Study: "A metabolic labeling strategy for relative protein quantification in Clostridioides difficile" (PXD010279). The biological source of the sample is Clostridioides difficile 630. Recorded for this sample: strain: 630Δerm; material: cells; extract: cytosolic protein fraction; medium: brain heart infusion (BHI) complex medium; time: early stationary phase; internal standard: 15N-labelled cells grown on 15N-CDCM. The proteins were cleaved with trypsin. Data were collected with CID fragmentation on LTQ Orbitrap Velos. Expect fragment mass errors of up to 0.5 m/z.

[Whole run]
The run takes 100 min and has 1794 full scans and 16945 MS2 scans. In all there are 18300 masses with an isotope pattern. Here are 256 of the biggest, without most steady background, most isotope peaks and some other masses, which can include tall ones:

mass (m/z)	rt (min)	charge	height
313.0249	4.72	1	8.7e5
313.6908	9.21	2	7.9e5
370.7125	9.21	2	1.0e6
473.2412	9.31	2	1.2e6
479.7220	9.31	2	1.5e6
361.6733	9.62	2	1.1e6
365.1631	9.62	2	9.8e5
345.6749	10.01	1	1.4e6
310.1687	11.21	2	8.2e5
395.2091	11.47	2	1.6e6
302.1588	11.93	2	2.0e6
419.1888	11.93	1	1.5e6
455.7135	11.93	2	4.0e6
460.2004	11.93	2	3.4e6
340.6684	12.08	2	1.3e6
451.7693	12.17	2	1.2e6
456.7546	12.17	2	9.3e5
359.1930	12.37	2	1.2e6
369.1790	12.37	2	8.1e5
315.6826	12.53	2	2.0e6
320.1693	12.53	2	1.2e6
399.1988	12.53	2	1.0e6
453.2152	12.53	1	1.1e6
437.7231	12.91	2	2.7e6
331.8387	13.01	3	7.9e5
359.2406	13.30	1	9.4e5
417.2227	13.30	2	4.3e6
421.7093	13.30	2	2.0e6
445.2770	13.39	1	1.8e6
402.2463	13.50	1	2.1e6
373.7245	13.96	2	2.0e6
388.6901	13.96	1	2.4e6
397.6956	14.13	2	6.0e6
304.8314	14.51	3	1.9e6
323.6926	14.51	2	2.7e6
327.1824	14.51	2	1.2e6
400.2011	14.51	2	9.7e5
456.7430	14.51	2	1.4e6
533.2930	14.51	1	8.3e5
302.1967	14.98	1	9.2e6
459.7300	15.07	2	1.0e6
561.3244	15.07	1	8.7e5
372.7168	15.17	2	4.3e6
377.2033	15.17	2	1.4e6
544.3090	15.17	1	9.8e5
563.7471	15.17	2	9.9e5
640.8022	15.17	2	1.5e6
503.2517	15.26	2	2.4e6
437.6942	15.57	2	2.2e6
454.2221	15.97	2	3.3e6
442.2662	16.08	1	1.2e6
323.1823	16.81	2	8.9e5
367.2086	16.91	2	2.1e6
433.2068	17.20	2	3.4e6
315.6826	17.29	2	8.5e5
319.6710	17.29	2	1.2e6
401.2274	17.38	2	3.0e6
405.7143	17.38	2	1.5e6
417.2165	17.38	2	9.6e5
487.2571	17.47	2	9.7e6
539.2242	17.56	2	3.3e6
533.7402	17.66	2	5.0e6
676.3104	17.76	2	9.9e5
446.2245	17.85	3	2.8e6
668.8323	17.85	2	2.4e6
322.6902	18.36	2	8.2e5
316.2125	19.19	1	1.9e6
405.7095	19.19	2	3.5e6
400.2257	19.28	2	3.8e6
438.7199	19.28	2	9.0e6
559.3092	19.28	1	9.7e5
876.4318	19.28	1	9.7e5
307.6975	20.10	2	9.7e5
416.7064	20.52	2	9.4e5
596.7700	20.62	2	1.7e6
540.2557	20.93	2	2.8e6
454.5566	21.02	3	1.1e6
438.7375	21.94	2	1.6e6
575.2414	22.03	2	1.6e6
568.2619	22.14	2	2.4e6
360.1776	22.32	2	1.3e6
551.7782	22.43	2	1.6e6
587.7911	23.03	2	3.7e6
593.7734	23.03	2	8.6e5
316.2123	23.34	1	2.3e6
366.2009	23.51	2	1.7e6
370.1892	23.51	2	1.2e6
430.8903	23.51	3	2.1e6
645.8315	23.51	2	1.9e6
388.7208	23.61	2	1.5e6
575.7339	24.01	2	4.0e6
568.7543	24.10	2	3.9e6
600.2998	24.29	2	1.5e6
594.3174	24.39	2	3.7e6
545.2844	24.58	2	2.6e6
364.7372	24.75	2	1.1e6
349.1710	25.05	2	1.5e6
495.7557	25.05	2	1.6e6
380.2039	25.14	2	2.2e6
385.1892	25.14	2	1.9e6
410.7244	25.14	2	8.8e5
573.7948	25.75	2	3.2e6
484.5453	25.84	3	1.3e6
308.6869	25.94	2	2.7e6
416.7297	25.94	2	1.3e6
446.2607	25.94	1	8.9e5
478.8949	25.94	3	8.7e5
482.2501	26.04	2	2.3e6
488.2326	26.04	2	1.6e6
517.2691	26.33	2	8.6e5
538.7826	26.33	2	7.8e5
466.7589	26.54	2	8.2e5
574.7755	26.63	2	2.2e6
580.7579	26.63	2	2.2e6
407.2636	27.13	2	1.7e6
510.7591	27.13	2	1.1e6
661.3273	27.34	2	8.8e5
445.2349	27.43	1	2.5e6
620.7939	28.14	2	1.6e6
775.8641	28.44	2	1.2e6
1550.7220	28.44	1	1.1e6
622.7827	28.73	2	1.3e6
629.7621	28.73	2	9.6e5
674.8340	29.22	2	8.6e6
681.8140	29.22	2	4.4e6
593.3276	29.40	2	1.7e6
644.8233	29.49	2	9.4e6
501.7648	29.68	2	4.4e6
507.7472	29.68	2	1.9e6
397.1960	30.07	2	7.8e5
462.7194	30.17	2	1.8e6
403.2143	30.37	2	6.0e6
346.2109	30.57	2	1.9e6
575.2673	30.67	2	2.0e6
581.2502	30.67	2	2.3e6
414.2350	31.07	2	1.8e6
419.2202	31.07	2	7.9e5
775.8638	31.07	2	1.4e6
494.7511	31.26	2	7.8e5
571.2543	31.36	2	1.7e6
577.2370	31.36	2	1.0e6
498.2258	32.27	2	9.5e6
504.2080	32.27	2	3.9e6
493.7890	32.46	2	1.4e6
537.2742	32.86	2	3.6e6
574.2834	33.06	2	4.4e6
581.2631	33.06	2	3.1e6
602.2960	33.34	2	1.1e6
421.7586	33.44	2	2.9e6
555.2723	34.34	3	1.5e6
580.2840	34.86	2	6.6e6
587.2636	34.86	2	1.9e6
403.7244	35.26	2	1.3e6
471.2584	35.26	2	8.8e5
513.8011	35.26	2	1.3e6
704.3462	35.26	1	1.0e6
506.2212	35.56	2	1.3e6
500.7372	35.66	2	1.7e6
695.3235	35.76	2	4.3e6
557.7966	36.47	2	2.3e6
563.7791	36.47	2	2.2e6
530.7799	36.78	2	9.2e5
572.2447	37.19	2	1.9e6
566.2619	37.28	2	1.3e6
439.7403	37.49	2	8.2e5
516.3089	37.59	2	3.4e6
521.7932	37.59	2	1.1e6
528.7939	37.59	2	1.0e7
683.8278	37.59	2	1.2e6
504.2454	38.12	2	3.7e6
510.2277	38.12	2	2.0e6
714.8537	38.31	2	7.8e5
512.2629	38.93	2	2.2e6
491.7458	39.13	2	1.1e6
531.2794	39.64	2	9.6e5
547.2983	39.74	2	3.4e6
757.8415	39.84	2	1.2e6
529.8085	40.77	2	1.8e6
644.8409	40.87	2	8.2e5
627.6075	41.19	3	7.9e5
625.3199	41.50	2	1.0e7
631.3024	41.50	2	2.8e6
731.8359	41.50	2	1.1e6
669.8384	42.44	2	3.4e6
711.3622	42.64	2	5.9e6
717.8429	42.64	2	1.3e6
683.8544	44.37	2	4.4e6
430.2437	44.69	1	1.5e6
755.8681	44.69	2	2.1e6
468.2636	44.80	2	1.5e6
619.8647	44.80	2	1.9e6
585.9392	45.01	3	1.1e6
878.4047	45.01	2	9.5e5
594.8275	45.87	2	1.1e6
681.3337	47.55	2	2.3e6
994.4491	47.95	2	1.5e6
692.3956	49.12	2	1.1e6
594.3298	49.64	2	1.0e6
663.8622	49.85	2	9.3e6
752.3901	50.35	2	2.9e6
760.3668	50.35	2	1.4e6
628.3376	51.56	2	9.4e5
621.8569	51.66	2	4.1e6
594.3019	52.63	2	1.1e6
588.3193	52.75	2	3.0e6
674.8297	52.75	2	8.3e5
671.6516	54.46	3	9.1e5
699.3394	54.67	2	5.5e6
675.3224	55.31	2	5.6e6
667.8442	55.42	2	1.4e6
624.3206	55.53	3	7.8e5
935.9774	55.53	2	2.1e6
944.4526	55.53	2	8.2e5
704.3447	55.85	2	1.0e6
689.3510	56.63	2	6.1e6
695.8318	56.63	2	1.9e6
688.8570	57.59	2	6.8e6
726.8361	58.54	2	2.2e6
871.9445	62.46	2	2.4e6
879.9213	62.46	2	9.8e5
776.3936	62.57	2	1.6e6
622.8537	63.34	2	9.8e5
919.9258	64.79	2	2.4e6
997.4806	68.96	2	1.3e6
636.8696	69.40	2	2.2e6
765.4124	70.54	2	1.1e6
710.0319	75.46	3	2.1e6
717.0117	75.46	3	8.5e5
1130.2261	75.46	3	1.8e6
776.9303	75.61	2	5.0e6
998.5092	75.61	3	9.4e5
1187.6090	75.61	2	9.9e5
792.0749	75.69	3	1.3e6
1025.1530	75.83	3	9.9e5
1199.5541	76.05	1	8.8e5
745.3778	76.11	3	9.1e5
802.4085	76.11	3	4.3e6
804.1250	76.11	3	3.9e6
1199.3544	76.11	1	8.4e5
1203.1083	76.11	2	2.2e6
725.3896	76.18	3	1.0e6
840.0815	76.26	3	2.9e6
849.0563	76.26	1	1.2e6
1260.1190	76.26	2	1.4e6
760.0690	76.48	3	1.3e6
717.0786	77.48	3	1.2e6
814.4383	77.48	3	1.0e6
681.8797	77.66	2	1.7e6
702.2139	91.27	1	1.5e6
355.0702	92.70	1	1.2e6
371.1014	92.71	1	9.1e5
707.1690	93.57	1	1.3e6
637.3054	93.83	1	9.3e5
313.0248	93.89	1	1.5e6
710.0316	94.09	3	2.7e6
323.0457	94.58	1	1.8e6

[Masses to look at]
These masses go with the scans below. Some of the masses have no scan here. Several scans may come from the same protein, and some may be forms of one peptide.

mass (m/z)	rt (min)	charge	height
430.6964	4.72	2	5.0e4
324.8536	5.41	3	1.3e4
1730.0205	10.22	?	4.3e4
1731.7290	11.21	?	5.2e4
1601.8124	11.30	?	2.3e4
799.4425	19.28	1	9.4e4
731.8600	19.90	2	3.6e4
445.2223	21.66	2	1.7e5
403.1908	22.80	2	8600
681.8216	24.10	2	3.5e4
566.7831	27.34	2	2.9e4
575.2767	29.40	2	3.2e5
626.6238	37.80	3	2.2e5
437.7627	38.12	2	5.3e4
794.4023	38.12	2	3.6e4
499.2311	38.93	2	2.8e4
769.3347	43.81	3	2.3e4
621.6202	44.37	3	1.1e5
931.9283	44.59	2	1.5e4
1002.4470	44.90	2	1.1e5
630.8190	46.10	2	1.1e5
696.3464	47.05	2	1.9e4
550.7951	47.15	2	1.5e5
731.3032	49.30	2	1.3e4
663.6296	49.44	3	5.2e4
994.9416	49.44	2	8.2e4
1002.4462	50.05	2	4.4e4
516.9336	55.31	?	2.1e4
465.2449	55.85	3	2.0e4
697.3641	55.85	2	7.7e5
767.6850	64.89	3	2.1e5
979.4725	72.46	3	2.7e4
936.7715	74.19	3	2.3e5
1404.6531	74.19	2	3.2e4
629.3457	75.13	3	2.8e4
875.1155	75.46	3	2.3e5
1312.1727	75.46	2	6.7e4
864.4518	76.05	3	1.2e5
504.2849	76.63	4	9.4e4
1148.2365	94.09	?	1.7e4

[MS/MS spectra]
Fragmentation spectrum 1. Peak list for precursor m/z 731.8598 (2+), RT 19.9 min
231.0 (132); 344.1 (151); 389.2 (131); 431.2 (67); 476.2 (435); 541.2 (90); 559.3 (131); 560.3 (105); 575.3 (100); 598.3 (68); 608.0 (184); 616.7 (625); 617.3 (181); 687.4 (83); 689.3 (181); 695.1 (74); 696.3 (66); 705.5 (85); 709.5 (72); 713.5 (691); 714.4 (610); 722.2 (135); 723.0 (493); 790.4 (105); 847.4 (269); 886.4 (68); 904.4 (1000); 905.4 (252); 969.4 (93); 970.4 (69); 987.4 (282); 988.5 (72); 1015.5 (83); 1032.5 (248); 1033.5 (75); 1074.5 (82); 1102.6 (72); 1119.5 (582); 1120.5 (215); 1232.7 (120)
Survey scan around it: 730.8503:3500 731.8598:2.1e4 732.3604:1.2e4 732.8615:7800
Plausible peptides:
1. TEISQGGTNVSGGQK - 0.99
From: ABC-type transport system, multidrug-family ATP-binding/permease (CD630_22110, Q186A1)
Explained peaks: 904.4 (y(10)), 616.7 (y(13)²⁺), 1119.5 (y(12)), 723.0 (prec-H2O²⁺), 476.2 (y(5)), 987.4 (b(10)), 847.4 (y(9)), 905.4 (y(10) isotope), 1032.5 (y(11)), 1120.5 (y(12) isotope), 689.3 (y(7)), 344.1 (b(3)), 231.0 (b(2)), 389.2 (y(4)), 559.3 (b(5)), 1232.7 (y(13)), 790.4 (y(8)), 575.3 (y(6)), 969.4 (b(10)-H2O), 541.2 (b(5)-H2O), 1015.5 (y(11)-NH3), 1074.5 (b(11)), 1033.5 (y(11) isotope), 1102.6 (y(12)-NH3), 988.5 (b(10) isotope), 598.3 (b(6)-H2O), 886.4 (y(10)-H2O), 431.2 (b(4))

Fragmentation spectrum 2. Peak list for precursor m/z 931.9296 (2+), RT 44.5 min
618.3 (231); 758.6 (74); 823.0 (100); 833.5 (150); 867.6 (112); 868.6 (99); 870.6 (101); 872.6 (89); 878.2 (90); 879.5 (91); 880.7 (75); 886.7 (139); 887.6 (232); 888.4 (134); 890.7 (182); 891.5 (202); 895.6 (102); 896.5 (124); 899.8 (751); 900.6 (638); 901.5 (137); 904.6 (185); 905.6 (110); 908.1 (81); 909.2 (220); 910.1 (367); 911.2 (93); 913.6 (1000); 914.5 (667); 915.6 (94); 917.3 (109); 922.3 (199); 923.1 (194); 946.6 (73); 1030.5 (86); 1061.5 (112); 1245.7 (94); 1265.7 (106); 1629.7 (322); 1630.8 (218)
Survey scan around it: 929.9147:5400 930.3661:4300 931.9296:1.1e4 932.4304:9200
Plausible peptides:
1. M[+15.9949]AESYGFDISKPATN[+0.9840]SK - 0.95
From: Formate acetyltransferase (plfB, Q189V5)
Explained peaks: 1629.7 (b(15)), 618.3 (y(6)), 1630.8 (b(15) isotope), 833.5 (y(8)), 1061.5 (y(10)), 917.3 (b(8)), 1265.7 (y(12)), 823.0 (y(15)²⁺), 1030.5 (b(9)), 758.6 (y(14)²⁺), 946.6 (y(9))

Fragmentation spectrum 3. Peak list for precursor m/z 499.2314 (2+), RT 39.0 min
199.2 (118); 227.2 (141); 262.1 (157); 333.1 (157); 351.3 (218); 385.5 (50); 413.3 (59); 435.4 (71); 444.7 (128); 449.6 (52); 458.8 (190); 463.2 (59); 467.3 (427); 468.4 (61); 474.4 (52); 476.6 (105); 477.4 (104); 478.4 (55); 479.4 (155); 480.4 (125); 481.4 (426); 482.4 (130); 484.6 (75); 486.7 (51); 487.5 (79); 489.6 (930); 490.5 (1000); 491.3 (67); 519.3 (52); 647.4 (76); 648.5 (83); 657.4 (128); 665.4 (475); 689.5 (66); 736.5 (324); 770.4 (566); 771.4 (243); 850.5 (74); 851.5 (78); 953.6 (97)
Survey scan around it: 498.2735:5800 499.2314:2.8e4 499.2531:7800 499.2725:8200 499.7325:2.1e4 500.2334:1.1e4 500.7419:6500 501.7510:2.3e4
Plausible peptides:
1. M[+15.9949]NAWQGFK - 0.99
From: Formate acetyltransferase (plfB, Q189V5)
Explained peaks: 490.5 (prec-H2O²⁺), 665.4 (y(5)), 736.5 (y(6)), 351.3 (y(3)), 333.1 (b(3)), 262.1 (b(2)), 479.4 (y(4)), 648.5 (y(5)-NH3), 851.5 (b(7)), 850.5 (y(7)), 519.3 (b(4))

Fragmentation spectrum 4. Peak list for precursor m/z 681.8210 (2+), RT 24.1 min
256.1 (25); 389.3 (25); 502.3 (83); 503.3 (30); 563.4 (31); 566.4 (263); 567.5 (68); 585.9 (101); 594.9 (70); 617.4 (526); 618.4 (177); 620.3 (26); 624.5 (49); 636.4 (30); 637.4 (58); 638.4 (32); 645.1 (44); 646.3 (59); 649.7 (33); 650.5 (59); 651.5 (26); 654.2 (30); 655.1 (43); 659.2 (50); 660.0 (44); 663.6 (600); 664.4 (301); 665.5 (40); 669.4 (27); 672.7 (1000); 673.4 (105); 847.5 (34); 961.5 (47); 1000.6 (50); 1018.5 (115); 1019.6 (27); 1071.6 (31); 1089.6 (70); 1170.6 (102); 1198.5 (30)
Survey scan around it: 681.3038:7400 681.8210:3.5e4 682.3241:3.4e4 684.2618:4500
Plausible peptides: not identified

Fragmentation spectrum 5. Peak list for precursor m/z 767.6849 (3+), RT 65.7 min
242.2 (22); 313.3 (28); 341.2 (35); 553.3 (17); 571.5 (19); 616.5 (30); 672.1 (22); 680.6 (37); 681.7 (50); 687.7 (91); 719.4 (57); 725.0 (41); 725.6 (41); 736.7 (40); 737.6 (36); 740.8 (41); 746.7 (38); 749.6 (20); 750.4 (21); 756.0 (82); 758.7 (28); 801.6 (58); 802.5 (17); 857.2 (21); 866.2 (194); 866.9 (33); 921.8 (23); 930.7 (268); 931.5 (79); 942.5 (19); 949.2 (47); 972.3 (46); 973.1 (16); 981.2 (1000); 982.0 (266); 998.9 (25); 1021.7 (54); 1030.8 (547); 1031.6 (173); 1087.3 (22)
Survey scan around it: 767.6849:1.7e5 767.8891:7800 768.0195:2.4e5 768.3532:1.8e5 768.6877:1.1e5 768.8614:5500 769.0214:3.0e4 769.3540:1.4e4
Plausible peptides:
1. AGIVTEEELQEYM[+15.9949]DHFVM[+15.9949]K - 0.98
From: Formate acetyltransferase (plfB, Q189V5)
Explained peaks: 981.2 (y(15)²⁺), 1030.8 (y(16)²⁺), 930.7 (y(14)²⁺), 866.2 (y(13)²⁺), 687.7 (y(16)³⁺), 801.6 (y(12)²⁺), 736.7 (y(11)²⁺), 680.6 (y(10)²⁺), 341.2 (b(4)), 616.5 (y(9)²⁺), 242.2 (b(3)), 1087.3 (y(17)²⁺), 942.5 (b(9))

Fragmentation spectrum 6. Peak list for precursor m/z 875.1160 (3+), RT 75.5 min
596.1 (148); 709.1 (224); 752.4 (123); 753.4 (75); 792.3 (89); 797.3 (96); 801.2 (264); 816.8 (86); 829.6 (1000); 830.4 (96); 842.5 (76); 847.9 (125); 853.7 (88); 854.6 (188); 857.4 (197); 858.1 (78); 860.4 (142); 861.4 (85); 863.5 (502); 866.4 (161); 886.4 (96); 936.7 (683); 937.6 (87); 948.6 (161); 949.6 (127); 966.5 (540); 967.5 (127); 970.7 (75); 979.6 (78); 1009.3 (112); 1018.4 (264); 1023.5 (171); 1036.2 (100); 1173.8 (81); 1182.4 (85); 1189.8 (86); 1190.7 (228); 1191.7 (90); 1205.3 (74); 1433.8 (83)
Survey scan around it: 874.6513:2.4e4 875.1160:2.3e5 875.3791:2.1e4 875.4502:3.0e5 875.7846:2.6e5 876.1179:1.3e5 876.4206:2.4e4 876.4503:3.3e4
Plausible peptides:
1. M[+15.9949]LNTLYTLGPSPEPNLTVLW[+31.9898]STK - 0.35
2. another sequence or form - 0.65
From: Formate acetyltransferase (plfB, Q189V5), if the peptide is right
Explained peaks: 829.6 (y(15)²⁺), 936.7 (y(17)²⁺), 966.5 (b(8)), 1018.4 (y(18)²⁺), 801.2 (y(14)²⁺), 1190.7 (y(10)), 709.1 (y(12)²⁺), 1023.5 (b(9)), 866.4 (y(7)), 948.6 (b(8)-H2O), 967.5 (b(8) isotope), 752.4 (b(6) or y(13)²⁺), 1036.2 (b(19)²⁺), 886.4 (y(16)²⁺), 1191.7 (y(10) isotope), 1182.4 (y(21)²⁺), 1433.8 (b(13)), 979.6 (y(8)), 970.7 (b(18)-H2O²⁺)

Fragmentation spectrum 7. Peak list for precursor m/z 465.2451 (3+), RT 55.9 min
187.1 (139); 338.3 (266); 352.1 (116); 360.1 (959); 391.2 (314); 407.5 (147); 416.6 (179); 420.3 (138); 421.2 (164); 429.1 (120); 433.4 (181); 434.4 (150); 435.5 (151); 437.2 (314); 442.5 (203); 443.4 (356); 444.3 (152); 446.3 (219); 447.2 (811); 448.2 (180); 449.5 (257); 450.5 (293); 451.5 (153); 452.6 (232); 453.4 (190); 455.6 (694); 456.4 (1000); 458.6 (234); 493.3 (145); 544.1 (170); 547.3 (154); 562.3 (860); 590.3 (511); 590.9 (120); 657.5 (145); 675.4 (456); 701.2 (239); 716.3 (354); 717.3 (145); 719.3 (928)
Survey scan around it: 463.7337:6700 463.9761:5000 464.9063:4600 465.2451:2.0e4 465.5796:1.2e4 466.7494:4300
Plausible peptides:
1. TLLYAIN[+0.9840]GGVDEK - 0.98
From: Formate acetyltransferase (plfB, Q189V5)
Explained peaks: 360.1 (y(7)²⁺), 719.3 (y(7)), 562.3 (b(5)), 590.3 (y(11)²⁺), 675.4 (b(6)), 391.2 (y(3)), 338.3 (b(6)²⁺), 452.6 (y(9)²⁺ or b(9)²⁺), 416.6 (y(8)²⁺), 547.3 (y(5)), 493.3 (b(10)-H2O²⁺), 187.1 (a(2))

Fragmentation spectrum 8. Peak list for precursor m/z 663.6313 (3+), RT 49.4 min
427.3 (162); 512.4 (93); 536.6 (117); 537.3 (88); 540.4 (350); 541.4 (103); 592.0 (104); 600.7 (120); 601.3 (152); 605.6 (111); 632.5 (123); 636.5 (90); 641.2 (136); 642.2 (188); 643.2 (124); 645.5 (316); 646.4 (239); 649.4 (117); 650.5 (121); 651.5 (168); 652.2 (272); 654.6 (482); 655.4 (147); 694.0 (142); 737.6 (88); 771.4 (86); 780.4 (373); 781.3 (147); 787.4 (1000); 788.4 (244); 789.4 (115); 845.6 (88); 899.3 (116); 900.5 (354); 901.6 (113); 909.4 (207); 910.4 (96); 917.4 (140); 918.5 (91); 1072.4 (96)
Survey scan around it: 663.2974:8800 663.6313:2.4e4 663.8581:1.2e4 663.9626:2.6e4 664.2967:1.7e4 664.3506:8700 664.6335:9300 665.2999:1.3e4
Plausible peptides:
1. VSIDTSSVQYEN[+0.9840]DDLM[+15.9949]R - 0.90
From: Formate acetyltransferase (plfB, Q189V5)
Explained peaks: 780.4 (y(6)), 909.4 (y(7)), 781.3 (y(6) isotope), 694.0 (y(11)²⁺), 917.4 (b(9)), 650.5 (y(10)²⁺), 600.7 (y(9)²⁺), 536.6 (y(8)²⁺), 605.6 (b(11)²⁺), 910.4 (y(7) isotope), 1072.4 (y(8)), 918.5 (b(9) isotope), 845.6 (y(14)²⁺), 737.6 (y(12)²⁺), 771.4 (b(8)-H2O)

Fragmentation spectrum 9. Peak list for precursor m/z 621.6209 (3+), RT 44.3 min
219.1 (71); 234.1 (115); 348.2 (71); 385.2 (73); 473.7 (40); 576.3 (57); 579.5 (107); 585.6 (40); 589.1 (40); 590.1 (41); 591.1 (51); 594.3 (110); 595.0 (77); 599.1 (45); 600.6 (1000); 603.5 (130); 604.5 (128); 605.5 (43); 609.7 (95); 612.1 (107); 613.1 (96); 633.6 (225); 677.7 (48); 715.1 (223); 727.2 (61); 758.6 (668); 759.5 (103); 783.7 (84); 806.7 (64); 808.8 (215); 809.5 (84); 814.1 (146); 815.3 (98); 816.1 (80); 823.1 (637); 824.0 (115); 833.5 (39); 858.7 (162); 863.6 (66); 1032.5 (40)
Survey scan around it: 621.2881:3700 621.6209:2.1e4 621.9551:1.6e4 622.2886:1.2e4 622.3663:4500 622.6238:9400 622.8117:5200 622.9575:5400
The same neutral mass as scan 2, in a different charge state and at about the same time. The peaks in common include that scan's y(8), y(14)²⁺ and y(15)²⁺.
Plausible peptides:
1. M[+15.9949]AESYGFDISKPATN[+0.9840]SK - 0.90
From: Formate acetyltransferase (plfB, Q189V5)
Explained peaks: 758.6 (y(14)²⁺), 823.1 (y(15)²⁺), 633.6 (y(12)²⁺), 715.1 (y(13)²⁺), 858.7 (y(16)²⁺), 814.1 (y(15)-H2O²⁺), 234.1 (y(2)), 219.1 (b(2)), 348.2 (b(3)), 473.7 (y(9)²⁺), 833.5 (y(8))

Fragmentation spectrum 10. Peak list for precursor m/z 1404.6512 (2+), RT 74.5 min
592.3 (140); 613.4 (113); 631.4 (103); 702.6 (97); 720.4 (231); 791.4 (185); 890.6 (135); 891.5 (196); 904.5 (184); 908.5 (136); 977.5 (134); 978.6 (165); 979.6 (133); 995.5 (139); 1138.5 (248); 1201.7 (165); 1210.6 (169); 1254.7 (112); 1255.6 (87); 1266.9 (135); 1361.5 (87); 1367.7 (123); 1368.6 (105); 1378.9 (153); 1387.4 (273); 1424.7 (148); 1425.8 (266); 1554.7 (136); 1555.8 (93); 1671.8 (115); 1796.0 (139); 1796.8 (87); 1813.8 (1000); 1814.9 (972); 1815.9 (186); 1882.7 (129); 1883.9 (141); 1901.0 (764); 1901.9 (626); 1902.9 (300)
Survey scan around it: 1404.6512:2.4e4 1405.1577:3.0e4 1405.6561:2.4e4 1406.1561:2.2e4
Plausible peptides:
1. EFIQLNYSPYEGNDSFLAGATENTK - 0.99
From: Formate acetyltransferase (plfB, Q189V5)
Explained peaks: 1813.8 (y(17)), 1814.9 (y(17) isotope), 1901.0 (y(18)), 1901.9 (y(18) isotope), 1138.5 (y(11)), 720.4 (y(7)), 891.5 (b(7)-NH3), 791.4 (y(8)), 904.5 (y(9)), 1210.6 (y(22)²⁺), 978.6 (b(8)-NH3), 1424.7 (y(14)), 592.3 (y(5)), 995.5 (b(8)), 908.5 (b(7)), 890.6 (b(7)-H2O), 1266.9 (y(23)²⁺), 977.5 (b(8)-H2O), 1367.7 (y(13) or b(11)-NH3), 613.4 (b(5)-H2O), 631.4 (b(5)), 1255.6 (b(10))

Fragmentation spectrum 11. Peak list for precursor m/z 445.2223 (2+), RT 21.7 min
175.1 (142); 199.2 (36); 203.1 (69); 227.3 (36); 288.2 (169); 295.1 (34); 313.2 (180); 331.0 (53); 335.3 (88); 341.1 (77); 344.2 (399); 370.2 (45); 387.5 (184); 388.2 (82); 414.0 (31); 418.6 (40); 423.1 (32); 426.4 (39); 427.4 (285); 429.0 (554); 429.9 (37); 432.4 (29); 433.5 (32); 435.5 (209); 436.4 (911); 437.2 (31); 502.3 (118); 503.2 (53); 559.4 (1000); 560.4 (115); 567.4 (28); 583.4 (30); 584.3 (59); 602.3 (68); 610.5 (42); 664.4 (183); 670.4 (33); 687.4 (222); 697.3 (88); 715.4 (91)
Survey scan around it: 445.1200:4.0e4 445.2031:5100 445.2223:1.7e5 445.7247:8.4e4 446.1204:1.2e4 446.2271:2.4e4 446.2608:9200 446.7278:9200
Plausible peptides:
1. DSQGDVIR - 0.99
From: Alpha-amylase (CD630_08860, Q18A77)
Explained peaks: 559.4 (y(5)), 436.4 (prec-H2O²⁺), 344.2 (y(6)²⁺), 687.4 (y(6)), 387.5 (y(3) or y(7)²⁺), 313.2 (b(3)-H2O), 288.2 (y(2)), 175.1 (a(2) or y(1)), 502.3 (y(4)), 560.4 (y(5) isotope), 715.4 (b(7)), 335.3 (y(6)-H2O²⁺), 697.3 (b(7)-H2O), 203.1 (b(2)), 602.3 (b(6)), 584.3 (b(6)-H2O), 331.0 (b(3)), 503.2 (b(5)), 670.4 (y(6)-NH3)

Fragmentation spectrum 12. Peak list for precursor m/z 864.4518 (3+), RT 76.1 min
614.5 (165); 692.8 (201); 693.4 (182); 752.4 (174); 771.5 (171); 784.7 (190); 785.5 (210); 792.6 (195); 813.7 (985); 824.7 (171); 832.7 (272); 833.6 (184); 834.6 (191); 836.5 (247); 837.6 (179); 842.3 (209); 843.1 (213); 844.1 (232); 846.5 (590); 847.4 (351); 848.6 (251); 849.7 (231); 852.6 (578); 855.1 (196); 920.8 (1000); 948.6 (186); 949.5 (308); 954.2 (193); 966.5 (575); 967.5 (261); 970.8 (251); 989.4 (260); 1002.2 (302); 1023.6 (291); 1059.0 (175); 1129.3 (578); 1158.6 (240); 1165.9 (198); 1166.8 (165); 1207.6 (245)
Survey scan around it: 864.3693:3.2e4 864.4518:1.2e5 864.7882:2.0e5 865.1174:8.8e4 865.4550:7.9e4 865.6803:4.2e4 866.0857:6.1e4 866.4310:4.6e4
Plausible peptides:
1. M[+15.9949]LNTLYTLGPSPEPNLTVLWSTK - 0.90
From: Formate acetyltransferase (plfB, Q189V5)
Explained peaks: 920.8 (y(17)²⁺), 813.7 (y(15)²⁺), 1129.3 (b(20)²⁺), 966.5 (b(8)), 949.5 (b(8)-NH3), 1002.2 (y(18)²⁺), 1023.6 (b(9)), 967.5 (b(8) isotope), 970.8 (b(18)-H2O²⁺), 836.5 (b(7)-NH3), 1207.6 (b(11)), 1158.6 (y(10)), 692.8 (y(12)²⁺), 834.6 (y(7)), 948.6 (b(8)-H2O), 1059.0 (y(19)²⁺), 752.4 (b(6))

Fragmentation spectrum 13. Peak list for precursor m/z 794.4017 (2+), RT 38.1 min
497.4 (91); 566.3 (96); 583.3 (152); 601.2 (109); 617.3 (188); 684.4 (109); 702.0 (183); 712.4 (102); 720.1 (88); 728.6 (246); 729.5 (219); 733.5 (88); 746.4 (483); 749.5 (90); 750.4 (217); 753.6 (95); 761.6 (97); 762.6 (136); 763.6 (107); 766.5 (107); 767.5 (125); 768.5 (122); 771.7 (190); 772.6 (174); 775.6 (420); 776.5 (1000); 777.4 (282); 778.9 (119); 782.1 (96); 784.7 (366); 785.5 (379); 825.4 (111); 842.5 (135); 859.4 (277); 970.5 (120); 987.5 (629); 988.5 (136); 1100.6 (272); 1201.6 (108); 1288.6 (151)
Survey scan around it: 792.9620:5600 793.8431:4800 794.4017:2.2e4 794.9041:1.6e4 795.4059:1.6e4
Plausible peptides:
1. NANSTIQIENNELK - 0.99
From: Alpha-amylase (CD630_08860, Q18A77)
Explained peaks: 987.5 (y(8)), 746.4 (y(6)), 785.5 (prec-H2O²⁺), 859.4 (y(7)), 1100.6 (y(9)), 617.3 (y(5)), 702.0 (y(12)²⁺), 583.3 (b(6)-H2O), 1288.6 (y(11)), 988.5 (y(8) isotope), 842.5 (b(8)), 970.5 (y(8)-NH3), 825.4 (b(8)-NH3), 601.2 (b(6)), 1201.6 (y(10))

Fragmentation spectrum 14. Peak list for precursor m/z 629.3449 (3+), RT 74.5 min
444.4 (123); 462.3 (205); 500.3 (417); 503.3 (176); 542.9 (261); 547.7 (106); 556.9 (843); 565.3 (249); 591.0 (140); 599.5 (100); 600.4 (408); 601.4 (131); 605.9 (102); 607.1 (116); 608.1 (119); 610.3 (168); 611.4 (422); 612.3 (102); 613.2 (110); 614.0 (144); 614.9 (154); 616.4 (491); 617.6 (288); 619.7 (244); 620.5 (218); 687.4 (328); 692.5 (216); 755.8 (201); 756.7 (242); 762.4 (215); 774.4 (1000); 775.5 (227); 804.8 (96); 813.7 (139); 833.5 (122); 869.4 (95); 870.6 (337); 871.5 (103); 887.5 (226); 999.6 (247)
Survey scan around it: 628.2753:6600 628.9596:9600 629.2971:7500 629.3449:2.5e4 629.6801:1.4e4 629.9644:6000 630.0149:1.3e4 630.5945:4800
Plausible peptides:
1. LREEITEQISALNELK - 0.99
From: Formate acetyltransferase (plfB, Q189V5)
Explained peaks: 774.4 (y(7)), 556.9 (b(9)²⁺), 616.4 (y(5)), 500.3 (b(8)²⁺), 600.4 (b(10)²⁺), 870.6 (b(15)²⁺), 687.4 (y(6)), 999.6 (b(8)), 775.5 (y(7) isotope), 887.5 (y(8)), 692.5 (b(12)²⁺), 503.3 (y(4)), 444.4 (y(8)²⁺)

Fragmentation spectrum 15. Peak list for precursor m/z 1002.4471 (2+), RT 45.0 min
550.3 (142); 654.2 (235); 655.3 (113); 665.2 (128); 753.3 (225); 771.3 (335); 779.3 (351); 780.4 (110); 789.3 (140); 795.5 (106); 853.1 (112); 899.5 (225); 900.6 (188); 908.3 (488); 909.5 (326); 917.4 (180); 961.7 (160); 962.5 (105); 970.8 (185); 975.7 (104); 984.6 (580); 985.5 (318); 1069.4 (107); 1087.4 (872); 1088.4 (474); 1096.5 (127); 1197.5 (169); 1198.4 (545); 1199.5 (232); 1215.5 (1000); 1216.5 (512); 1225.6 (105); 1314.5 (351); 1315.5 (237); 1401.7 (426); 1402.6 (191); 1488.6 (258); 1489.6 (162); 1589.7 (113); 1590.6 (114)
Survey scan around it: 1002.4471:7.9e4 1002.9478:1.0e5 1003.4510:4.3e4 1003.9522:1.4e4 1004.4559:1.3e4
Compared with scan 8, this peptide measures about 15.01 Da heavier. Shared peaks include scan 8's b(9). Shifted by that mass, divided by the ion's charge: scan 8's y(8) to 1087.4, y(14)²⁺ to 853.1.
Plausible peptides:
1. VSIDTSSVQYENDDLM[+31.9898]R - 0.80
2. another sequence or form - 0.20
From: Formate acetyltransferase (plfB, Q189V5), if the peptide is right
Explained peaks: 1215.5 (y(9)), 1087.4 (y(8)), 1198.4 (y(9)-NH3), 1216.5 (y(9) isotope), 1088.4 (y(8) isotope), 1401.7 (y(11)), 1314.5 (y(10)), 771.3 (b(8)-H2O), 1488.6 (y(12)), 1315.5 (y(10) isotope), 1199.5 (y(9)-NH3 isotope), 899.5 (b(9)-H2O), 1402.6 (y(11) isotope), 917.4 (b(9)), 1197.5 (y(9)-H2O), 1489.6 (y(12) isotope), 789.3 (b(8)), 1590.6 (y(13) isotope), 1589.7 (y(13)), 853.1 (y(14)²⁺), 1069.4 (y(8)-H2O), 795.5 (y(13)²⁺ or y(6))

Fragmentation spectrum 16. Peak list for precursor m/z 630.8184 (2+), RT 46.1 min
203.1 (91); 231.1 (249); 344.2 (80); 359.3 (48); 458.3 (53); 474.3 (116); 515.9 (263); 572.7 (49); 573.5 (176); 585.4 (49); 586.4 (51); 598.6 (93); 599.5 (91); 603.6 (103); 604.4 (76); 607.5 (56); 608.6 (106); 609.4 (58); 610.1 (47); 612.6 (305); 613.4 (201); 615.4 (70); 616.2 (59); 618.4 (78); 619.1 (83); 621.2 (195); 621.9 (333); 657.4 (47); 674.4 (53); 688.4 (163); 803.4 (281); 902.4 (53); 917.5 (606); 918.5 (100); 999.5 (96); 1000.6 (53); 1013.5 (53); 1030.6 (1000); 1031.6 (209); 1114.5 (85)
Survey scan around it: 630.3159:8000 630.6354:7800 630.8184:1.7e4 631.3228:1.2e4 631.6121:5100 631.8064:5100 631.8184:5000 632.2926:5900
Plausible peptides:
1. TELNDDVDLVK - 0.99
From: Alpha-amylase (CD630_08860, Q18A77)
Explained peaks: 1030.6 (y(9)), 917.5 (y(8)), 621.9 (prec-H2O²⁺), 803.4 (y(7)), 515.9 (y(9)²⁺), 231.1 (b(2)), 1031.6 (y(9) isotope), 573.5 (y(5)), 688.4 (y(6)), 474.3 (y(4)), 918.5 (y(8) isotope), 203.1 (a(2)), 1114.5 (b(10)), 344.2 (b(3)), 458.3 (b(4)), 1013.5 (y(9)-NH3), 902.4 (b(8)), 359.3 (y(3))

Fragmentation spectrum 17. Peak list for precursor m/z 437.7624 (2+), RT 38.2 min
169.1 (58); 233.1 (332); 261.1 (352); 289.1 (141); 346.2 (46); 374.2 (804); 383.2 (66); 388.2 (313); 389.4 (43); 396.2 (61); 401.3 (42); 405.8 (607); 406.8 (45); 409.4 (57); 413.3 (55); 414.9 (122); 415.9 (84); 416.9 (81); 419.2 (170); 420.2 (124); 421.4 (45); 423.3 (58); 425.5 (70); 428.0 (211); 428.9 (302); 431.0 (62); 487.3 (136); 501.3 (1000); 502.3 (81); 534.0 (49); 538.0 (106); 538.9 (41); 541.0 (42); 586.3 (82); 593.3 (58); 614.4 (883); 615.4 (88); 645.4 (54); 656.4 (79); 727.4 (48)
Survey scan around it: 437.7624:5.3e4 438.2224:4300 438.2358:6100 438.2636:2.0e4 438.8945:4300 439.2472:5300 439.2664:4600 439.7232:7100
Plausible peptides:
1. M[+15.9949]LILVNR - 0.99
From: Alpha-amylase (CD630_08860, Q18A77)
Explained peaks: 501.3 (y(4)), 614.4 (y(5)), 374.2 (b(3)), 261.1 (b(2)), 233.1 (a(2)), 388.2 (y(3)), 428.9 (prec-H2O²⁺), 289.1 (y(2)), 487.3 (b(4)), 615.4 (y(5) isotope), 586.3 (b(5)), 502.3 (y(4) isotope), 727.4 (y(6)), 346.2 (a(3))

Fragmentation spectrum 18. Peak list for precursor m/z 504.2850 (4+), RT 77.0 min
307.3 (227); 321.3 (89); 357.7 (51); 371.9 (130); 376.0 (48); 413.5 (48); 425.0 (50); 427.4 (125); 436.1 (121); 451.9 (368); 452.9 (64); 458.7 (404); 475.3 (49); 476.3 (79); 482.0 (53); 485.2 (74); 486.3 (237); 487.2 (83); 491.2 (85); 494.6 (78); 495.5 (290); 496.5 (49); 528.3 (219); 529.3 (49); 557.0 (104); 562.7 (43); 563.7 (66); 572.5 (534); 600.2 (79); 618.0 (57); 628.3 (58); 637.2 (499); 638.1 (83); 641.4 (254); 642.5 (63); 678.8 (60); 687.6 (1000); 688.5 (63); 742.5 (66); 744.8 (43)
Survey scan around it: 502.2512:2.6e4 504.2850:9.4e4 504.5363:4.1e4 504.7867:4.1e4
Plausible peptides:
1. LREEITEQISALNELKK - 0.90
From: Formate acetyltransferase (plfB, Q189V5)
Explained peaks: 687.6 (y(12)²⁺), 572.5 (y(10)²⁺), 637.2 (y(11)²⁺), 458.7 (y(12)³⁺), 451.9 (y(8)²⁺), 641.4 (b(5)), 528.3 (b(4)), 371.9 (b(6)²⁺), 557.0 (b(9)²⁺), 321.3 (b(5)²⁺), 742.5 (b(6)), 642.5 (b(5) isotope), 529.3 (b(4) isotope)

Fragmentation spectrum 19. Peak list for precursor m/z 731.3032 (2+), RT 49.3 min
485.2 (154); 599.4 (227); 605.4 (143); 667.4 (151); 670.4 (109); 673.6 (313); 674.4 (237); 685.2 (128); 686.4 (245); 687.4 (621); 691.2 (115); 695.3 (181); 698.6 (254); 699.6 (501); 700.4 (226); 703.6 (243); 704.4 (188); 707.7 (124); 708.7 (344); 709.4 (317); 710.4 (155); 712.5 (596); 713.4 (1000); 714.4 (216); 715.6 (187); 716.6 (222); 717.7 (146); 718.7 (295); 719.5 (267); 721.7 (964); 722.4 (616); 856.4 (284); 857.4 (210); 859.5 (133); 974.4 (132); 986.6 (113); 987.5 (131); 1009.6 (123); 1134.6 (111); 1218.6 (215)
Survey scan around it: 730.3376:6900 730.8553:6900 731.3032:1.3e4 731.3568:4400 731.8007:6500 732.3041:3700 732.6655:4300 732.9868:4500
Plausible peptides:
1. NEDEDM[+15.9949]LNFYR - 0.99
From: Alpha-amylase (CD630_08860, Q18A77)
Explained peaks: 712.5 (y(5)), 599.4 (y(4)), 1218.6 (y(9)), 485.2 (y(3)), 859.5 (y(6)), 974.4 (y(7))

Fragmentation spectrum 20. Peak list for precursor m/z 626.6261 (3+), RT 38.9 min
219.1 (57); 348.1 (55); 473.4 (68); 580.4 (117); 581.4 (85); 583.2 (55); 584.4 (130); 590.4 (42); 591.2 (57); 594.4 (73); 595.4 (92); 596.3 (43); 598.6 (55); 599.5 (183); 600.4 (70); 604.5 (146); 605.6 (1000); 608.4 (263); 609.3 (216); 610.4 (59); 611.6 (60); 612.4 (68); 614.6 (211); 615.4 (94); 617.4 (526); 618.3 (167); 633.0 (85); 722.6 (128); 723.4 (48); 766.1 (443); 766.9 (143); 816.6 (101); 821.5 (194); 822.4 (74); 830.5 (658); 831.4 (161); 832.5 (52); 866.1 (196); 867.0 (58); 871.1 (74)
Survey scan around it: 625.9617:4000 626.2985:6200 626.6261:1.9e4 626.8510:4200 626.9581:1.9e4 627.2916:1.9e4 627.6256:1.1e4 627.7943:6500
Plausible peptides:
1. M[+31.9898]AESYGFDISKPATNSK - 0.85
2. another sequence or form - 0.15
From: Formate acetyltransferase (plfB, Q189V5)
Explained peaks: 617.4 (y(6)), 766.1 (b(14)²⁺), 618.3 (y(6) isotope), 604.5 (y(11)²⁺), 595.4 (y(11)-H2O²⁺), 633.0 (y(12)²⁺), 473.4 (y(9)²⁺), 348.1 (y(3))

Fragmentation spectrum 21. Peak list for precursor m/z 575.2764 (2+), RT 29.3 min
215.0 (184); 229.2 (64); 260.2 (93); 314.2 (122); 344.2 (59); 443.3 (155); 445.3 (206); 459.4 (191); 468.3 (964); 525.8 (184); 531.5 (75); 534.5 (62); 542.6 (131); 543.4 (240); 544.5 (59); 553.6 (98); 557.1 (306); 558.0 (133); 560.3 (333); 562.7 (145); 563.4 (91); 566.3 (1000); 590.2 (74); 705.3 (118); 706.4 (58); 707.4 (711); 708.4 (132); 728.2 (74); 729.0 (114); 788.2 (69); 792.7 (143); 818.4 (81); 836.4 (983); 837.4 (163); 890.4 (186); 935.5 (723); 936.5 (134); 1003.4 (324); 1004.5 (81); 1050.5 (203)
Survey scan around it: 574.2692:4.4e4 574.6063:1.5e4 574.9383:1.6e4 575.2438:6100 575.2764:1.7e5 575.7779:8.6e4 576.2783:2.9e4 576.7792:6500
Plausible peptides:
1. VDVEM[+15.9949]DGQIK - 0.99
From: Alpha-amylase (CD630_08860, Q18A77)
Explained peaks: 566.3 (prec-H2O²⁺), 836.4 (y(7)), 468.3 (y(8)²⁺), 935.5 (y(8)), 707.4 (y(6)), 560.3 (y(5)), 1003.4 (b(9)), 445.3 (y(4)), 1050.5 (y(9)), 459.4 (y(8)-H2O²⁺), 890.4 (b(8)), 215.0 (b(2)), 525.8 (y(9)²⁺), 837.4 (y(7) isotope), 443.3 (b(4)), 936.5 (y(8) isotope), 708.4 (y(6) isotope), 314.2 (b(3)), 705.3 (b(6)), 260.2 (y(2)), 818.4 (y(7)-H2O), 1004.5 (b(9) isotope), 590.2 (b(5)), 706.4 (b(6) isotope)

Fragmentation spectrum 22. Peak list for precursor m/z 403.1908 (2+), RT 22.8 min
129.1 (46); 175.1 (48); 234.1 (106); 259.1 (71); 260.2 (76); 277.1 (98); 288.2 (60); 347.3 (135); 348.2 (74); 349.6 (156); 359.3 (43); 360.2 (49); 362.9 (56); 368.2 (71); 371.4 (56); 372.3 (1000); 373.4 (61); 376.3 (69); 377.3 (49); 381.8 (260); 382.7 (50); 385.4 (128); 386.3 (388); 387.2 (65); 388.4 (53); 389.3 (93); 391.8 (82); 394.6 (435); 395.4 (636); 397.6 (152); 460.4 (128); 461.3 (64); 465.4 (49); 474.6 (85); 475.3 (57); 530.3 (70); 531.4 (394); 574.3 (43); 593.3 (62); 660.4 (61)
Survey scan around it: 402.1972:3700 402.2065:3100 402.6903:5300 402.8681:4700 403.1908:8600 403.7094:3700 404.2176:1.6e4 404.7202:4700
Plausible peptides: no reliable match

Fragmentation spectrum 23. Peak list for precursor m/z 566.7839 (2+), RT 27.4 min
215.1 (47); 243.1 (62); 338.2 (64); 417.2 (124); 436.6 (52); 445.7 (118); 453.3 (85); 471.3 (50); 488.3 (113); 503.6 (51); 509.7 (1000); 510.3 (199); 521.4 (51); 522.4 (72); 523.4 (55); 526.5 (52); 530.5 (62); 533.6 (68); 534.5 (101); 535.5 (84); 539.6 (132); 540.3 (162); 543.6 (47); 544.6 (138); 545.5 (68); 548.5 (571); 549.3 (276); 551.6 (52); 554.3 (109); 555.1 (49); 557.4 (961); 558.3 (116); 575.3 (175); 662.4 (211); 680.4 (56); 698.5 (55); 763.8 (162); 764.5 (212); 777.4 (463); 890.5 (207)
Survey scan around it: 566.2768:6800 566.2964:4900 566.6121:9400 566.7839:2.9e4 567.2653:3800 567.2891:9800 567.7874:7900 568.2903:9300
Plausible peptides:
1. ELIDSSANQR - 0.99
From: Type IV pilus transporter system,ATP-binding (CD630_35120, Q181B0)
Explained peaks: 557.4 (prec-H2O²⁺), 777.4 (y(7)), 662.4 (y(6)), 890.5 (y(8)), 575.3 (y(5)), 540.3 (b(5)-H2O), 417.2 (y(3)), 445.7 (y(8)²⁺), 488.3 (y(4)), 453.3 (b(4)-H2O), 338.2 (b(3)-H2O), 243.1 (b(2)), 698.5 (b(7)-H2O), 215.1 (a(2))

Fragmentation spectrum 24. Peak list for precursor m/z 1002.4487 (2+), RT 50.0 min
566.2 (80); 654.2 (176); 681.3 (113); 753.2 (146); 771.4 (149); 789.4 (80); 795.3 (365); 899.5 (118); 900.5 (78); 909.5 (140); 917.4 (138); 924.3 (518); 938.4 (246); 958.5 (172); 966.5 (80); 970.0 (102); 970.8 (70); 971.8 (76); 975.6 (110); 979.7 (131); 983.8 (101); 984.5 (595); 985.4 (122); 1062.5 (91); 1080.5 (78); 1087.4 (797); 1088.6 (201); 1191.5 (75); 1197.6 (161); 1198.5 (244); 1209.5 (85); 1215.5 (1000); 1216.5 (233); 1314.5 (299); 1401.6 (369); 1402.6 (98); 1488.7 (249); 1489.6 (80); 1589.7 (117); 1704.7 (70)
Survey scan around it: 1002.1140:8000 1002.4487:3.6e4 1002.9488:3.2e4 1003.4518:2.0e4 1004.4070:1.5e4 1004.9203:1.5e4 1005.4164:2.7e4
Compared with scan 8, this peptide measures about 15.01 Da heavier. The peaks in common include scan 8's b(9). Shifted by that mass: that scan's y(6) to 795.3, y(7) to 924.3, y(8) to 1087.4.
Plausible peptides:
1. VSIDTSSVQYENDDLM[+31.9898]R - 0.85
2. another sequence or form - 0.15
From: Formate acetyltransferase (plfB, Q189V5)
Explained peaks: 1215.5 (y(9)), 1087.4 (y(8)), 924.3 (y(7)), 1401.6 (y(11)), 795.3 (y(6)), 1314.5 (y(10)), 1488.7 (y(12)), 1198.5 (y(9)-NH3), 1216.5 (y(9) isotope), 1088.6 (y(8) isotope), 771.4 (b(8)-H2O), 909.5 (y(15)²⁺), 917.4 (b(9)), 899.5 (b(9)-H2O), 1589.7 (y(13)), 681.3 (y(5)), 1402.6 (y(11) isotope), 1062.5 (b(10)-H2O), 1209.5 (b(11)), 789.4 (b(8)), 566.2 (y(4)), 1489.6 (y(12) isotope), 1080.5 (b(10)), 1191.5 (b(11)-H2O), 1704.7 (y(14))

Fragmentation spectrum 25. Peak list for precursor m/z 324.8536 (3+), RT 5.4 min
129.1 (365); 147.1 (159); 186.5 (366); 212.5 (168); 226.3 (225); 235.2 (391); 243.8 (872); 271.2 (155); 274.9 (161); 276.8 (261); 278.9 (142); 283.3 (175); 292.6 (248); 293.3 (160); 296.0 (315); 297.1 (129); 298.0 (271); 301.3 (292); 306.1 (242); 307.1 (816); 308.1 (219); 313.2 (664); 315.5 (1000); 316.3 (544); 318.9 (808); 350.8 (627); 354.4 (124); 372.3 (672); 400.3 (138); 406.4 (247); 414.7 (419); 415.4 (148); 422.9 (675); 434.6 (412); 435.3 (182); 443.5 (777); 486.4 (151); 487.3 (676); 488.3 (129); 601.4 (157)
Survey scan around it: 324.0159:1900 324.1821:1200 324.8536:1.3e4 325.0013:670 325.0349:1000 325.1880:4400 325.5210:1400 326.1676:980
Plausible peptides:
1. SGKVDNPKK - 0.99
From: Alpha-amylase (CD630_08860, Q18A77)
Explained peaks: 243.8 (y(4)²⁺), 318.9 (prec-H2O³⁺), 443.5 (y(8)²⁺), 487.3 (b(5)), 372.3 (y(3) or b(4)), 350.8 (y(6)²⁺), 414.7 (y(7)²⁺), 129.1 (y(1)-H2O), 296.0 (y(8)³⁺), 301.3 (y(5)²⁺ or b(6)²⁺), 147.1 (y(1)), 601.4 (y(5) or b(6)), 486.4 (y(4)), 488.3 (b(5) isotope), 354.4 (y(3)-H2O or b(4)-H2O)

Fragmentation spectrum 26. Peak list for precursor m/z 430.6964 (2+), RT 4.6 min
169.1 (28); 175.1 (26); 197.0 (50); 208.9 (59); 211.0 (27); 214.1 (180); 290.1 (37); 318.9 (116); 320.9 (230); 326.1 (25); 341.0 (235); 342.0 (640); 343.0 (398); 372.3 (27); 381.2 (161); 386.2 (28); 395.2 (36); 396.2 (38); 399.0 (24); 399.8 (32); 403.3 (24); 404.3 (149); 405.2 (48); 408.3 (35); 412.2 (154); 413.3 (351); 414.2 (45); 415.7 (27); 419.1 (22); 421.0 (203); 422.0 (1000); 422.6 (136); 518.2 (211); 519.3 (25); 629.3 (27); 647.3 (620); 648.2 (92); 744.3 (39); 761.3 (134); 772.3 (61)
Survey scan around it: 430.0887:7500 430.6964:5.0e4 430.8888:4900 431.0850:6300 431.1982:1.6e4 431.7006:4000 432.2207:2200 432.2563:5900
Plausible peptides:
1. VNENNDR - 0.99
From: Alpha-amylase (CD630_08860, Q18A77)
Explained peaks: 422.0 (prec-H2O²⁺), 647.3 (y(5)), 518.2 (y(4)), 214.1 (b(2)), 381.2 (y(6)²⁺), 404.3 (y(3)), 422.6 (prec-NH3²⁺), 761.3 (y(6)), 648.2 (y(5) isotope), 197.0 (b(2)-NH3), 405.2 (y(3) isotope), 744.3 (y(6)-NH3), 290.1 (y(2)), 386.2 (y(3)-H2O), 629.3 (y(5)-H2O), 175.1 (y(1)), 519.3 (y(4) isotope), 326.1 (b(3)-NH3)

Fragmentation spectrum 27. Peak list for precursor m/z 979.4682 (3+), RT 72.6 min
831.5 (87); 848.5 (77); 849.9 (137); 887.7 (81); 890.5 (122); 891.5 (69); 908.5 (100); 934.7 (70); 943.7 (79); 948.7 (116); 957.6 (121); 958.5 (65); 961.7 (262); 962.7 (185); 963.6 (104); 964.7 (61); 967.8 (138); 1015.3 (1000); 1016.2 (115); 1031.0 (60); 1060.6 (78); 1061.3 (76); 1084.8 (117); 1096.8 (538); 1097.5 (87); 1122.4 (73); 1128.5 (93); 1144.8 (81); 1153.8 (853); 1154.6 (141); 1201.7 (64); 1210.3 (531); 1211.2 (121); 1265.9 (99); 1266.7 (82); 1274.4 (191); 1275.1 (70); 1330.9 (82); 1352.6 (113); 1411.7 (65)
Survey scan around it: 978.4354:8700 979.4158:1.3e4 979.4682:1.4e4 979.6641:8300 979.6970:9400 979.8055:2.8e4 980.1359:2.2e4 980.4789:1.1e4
Against scan 10, the neutral mass is about 128.09 Da heavier. Shared peaks include that scan's b(7). Shifted by that mass, divided by the ion's charge: that scan's y(7) to 848.5 (y(8) here), y(22)²⁺ to 1274.4 (y(23)²⁺ here), y(23)²⁺ to 1330.9 (y(24)²⁺ here).
Plausible peptides:
1. EFIQLNYSPYEGNDSFLAGATENTKK - 0.90
From: Formate acetyltransferase (plfB, Q189V5)
Explained peaks: 1015.3 (y(19)²⁺), 1153.8 (y(21)²⁺), 1096.8 (y(20)²⁺), 1210.3 (y(22)²⁺), 1274.4 (y(23)²⁺), 849.9 (y(23)³⁺), 890.5 (b(7)-H2O), 908.5 (b(7)), 831.5 (y(8)-NH3), 1330.9 (y(24)²⁺), 887.7 (y(24)³⁺), 848.5 (y(8))

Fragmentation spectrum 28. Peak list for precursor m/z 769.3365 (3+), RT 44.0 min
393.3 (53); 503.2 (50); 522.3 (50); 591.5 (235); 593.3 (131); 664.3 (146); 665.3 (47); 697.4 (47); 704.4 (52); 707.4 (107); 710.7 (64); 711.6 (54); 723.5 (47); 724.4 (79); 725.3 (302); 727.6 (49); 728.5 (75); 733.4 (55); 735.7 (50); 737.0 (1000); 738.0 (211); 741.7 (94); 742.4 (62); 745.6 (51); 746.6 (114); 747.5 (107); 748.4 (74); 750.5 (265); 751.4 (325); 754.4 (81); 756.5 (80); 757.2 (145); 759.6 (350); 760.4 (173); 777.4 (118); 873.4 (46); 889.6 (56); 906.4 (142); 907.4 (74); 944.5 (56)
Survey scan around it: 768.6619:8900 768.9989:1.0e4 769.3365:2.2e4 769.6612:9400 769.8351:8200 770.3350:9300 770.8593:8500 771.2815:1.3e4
Plausible peptides: unassigned

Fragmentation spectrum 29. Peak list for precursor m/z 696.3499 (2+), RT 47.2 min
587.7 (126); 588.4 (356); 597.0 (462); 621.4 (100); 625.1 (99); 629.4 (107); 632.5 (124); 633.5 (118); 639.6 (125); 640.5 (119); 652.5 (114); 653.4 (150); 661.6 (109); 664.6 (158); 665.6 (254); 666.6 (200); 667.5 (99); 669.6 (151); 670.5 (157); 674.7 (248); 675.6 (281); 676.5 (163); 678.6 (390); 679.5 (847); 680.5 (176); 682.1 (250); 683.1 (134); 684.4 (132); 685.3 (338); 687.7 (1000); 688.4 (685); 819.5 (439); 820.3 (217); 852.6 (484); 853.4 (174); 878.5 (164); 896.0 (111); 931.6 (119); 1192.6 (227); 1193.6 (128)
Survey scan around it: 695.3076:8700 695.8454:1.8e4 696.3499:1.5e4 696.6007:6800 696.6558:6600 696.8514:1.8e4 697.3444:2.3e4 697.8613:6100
Plausible peptides: no peptide assigned

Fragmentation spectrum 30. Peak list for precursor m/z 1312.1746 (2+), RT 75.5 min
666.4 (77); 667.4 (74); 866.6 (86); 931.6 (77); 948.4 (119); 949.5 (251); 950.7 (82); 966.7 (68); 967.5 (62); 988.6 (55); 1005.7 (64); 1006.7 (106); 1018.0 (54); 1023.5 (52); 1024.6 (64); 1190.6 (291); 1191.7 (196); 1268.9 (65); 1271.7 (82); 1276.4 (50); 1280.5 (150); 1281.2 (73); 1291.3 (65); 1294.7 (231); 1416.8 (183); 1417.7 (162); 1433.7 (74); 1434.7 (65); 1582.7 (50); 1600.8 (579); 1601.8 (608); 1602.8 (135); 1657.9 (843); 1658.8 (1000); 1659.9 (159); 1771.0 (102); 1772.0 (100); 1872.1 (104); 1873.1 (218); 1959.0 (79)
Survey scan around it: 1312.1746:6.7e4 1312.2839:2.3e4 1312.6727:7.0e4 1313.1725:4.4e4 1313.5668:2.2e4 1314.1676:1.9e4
Plausible peptides:
1. M[+15.9949]LNTLYTLGPSPEPNLTVLW[+31.9898]STK - 0.35
2. another sequence or form - 0.65
From: Formate acetyltransferase (plfB, Q189V5), if the peptide is right
Explained peaks: 1658.8 (y(15) isotope), 1657.9 (y(15)), 1601.8 (y(14) isotope), 1600.8 (y(14)), 1190.6 (b(11)-NH3 or y(10)), 949.5 (b(8)-NH3), 1416.8 (y(12)), 1417.7 (y(12) isotope), 948.4 (b(8)-H2O), 1006.7 (b(9)-NH3), 1872.1 (y(17)), 1771.0 (y(16)), 1772.0 (y(16) isotope), 866.6 (y(7)), 950.7 (b(8)-NH3 isotope), 666.4 (y(5)), 1433.7 (b(13)), 966.7 (b(8)), 1434.7 (b(13) isotope), 1005.7 (b(9)-H2O), 1018.0 (y(18)²⁺), 1023.5 (b(9)), 1582.7 (y(14)-H2O)

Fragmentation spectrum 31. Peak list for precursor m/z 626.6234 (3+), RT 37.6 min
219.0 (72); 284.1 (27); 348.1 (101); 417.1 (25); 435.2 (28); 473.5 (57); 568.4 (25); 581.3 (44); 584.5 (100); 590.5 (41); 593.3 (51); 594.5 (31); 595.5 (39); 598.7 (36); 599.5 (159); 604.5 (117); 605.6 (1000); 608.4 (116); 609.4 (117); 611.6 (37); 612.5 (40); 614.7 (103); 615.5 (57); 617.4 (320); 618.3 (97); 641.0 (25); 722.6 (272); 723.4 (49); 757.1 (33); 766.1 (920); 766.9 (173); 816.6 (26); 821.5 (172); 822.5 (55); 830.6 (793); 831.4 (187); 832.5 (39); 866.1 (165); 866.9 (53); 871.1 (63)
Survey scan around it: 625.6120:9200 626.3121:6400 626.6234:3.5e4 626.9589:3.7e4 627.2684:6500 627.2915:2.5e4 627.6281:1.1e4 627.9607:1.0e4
Same precursor as scan 20. Recurring here: that scan's b(14)²⁺, y(3), y(6), y(9)²⁺ and y(11)²⁺.
Plausible peptides:
1. M[+31.9898]AESYGFDISKPATNSK - 0.85
2. another sequence or form - 0.15
From: Formate acetyltransferase (plfB, Q189V5)
Explained peaks: 766.1 (b(14)²⁺), 617.4 (y(6)), 604.5 (y(11)²⁺), 348.1 (y(3)), 618.3 (y(6) isotope), 473.5 (y(9)²⁺)

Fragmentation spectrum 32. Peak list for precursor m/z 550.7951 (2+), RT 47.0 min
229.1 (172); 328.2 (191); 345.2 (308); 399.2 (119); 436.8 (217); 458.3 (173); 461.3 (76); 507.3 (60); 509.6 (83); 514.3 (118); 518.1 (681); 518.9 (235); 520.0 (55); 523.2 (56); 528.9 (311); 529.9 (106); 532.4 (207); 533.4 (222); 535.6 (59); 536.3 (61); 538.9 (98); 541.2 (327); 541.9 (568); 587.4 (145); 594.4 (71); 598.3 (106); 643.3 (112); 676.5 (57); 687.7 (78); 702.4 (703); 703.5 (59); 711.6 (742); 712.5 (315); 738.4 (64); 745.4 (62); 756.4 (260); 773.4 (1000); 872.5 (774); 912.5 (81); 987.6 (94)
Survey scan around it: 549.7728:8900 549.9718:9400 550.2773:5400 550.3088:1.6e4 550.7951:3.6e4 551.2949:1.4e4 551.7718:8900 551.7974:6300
Plausible peptides:
1. LDVADELPTK - 0.99
From: Alpha-amylase (CD630_08860, Q18A77)
Explained peaks: 773.4 (y(7)), 872.5 (y(8)), 702.4 (y(6)), 541.9 (prec-H2O²⁺), 345.2 (y(3)), 756.4 (b(7)), 436.8 (y(8)²⁺), 328.2 (b(3)), 458.3 (y(4)), 229.1 (b(2)), 587.4 (y(5)), 399.2 (b(4)), 514.3 (b(5)), 643.3 (b(6)), 987.6 (y(9)), 738.4 (b(7)-H2O), 703.5 (y(6) isotope)

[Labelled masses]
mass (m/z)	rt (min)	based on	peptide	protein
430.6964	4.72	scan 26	VNENNDR	Alpha-amylase (Q18A77)
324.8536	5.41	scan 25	SGKVDNPKK	Alpha-amylase (Q18A77)
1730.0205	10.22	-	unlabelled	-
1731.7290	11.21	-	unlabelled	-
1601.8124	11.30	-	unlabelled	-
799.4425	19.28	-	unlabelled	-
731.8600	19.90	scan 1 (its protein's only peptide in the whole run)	TEISQGGTNVSGGQK	ABC-type transport system, multidrug-family ATP-binding/permease (Q186A1) (rests on one peptide)
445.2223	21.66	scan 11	DSQGDVIR	Alpha-amylase (Q18A77)
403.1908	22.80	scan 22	unlabelled	-
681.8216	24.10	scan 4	unlabelled	-
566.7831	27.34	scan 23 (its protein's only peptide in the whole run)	ELIDSSANQR	Type IV pilus transporter system,ATP-binding (Q181B0) (rests on one peptide)
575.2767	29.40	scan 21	VDVEM[+15.9949]DGQIK	Alpha-amylase (Q18A77)
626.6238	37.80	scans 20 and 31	M[+31.9898]AESYGFDISKPATNSK	plfB
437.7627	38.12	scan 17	M[+15.9949]LILVNR	Alpha-amylase (Q18A77)
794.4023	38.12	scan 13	NANSTIQIENNELK	Alpha-amylase (Q18A77)
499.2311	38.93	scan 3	M[+15.9949]NAWQGFK	plfB
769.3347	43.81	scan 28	unlabelled	-
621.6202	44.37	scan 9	M[+15.9949]AESYGFDISKPATN[+0.9840]SK	plfB
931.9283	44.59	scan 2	M[+15.9949]AESYGFDISKPATN[+0.9840]SK	plfB
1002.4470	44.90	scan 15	VSIDTSSVQYENDDLM[+31.9898]R (uncertain)	plfB, if the peptide is right
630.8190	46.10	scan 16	TELNDDVDLVK	Alpha-amylase (Q18A77)
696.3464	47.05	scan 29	unlabelled	-
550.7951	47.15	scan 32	LDVADELPTK	Alpha-amylase (Q18A77)
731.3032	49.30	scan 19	NEDEDM[+15.9949]LNFYR	Alpha-amylase (Q18A77)
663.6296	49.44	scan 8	VSIDTSSVQYEN[+0.9840]DDLM[+15.9949]R	plfB
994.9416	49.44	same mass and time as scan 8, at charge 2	VSIDTSSVQYEN[+0.9840]DDLM[+15.9949]R	plfB
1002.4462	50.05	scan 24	VSIDTSSVQYENDDLM[+31.9898]R	plfB
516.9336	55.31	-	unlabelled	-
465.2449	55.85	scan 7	TLLYAIN[+0.9840]GGVDEK	plfB
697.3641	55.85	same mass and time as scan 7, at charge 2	TLLYAIN[+0.9840]GGVDEK	plfB
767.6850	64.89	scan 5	AGIVTEEELQEYM[+15.9949]DHFVM[+15.9949]K	plfB
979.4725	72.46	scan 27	EFIQLNYSPYEGNDSFLAGATENTKK	plfB
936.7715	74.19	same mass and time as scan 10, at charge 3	EFIQLNYSPYEGNDSFLAGATENTK	plfB
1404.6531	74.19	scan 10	EFIQLNYSPYEGNDSFLAGATENTK	plfB
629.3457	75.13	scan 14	LREEITEQISALNELK	plfB
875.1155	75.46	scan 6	M[+15.9949]LNTLYTLGPSPEPNLTVLW[+31.9898]STK (only a guess)	plfB, if the peptide is right
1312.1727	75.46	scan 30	M[+15.9949]LNTLYTLGPSPEPNLTVLW[+31.9898]STK (only a guess)	plfB, if the peptide is right
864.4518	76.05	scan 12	M[+15.9949]LNTLYTLGPSPEPNLTVLWSTK	plfB
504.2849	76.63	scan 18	LREEITEQISALNELKK	plfB
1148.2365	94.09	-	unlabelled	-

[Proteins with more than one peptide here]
- Scans 2, 3, 5, 7, 8, 9, 10, 12, 14, 18, 20, 24, 27 and 31: 10 peptides of Formate acetyltransferase (plfB, Q189V5). These scans cover residues 1-8, 20-45, 208-241, 282-300, 345-367, 379-395 and 429-441 of its 743 residues. Scans 6, 15 and 30 may belong here too.
- Scans 11, 13, 16, 17, 19, 21, 25, 26 and 32: 9 peptides of Alpha-amylase (CD630_08860, Q18A77). These scans cover residues 89-98, 155-163, 180-187, 351-360, 462-472, 511-521, 554-567 and 594-607 of its 621 residues.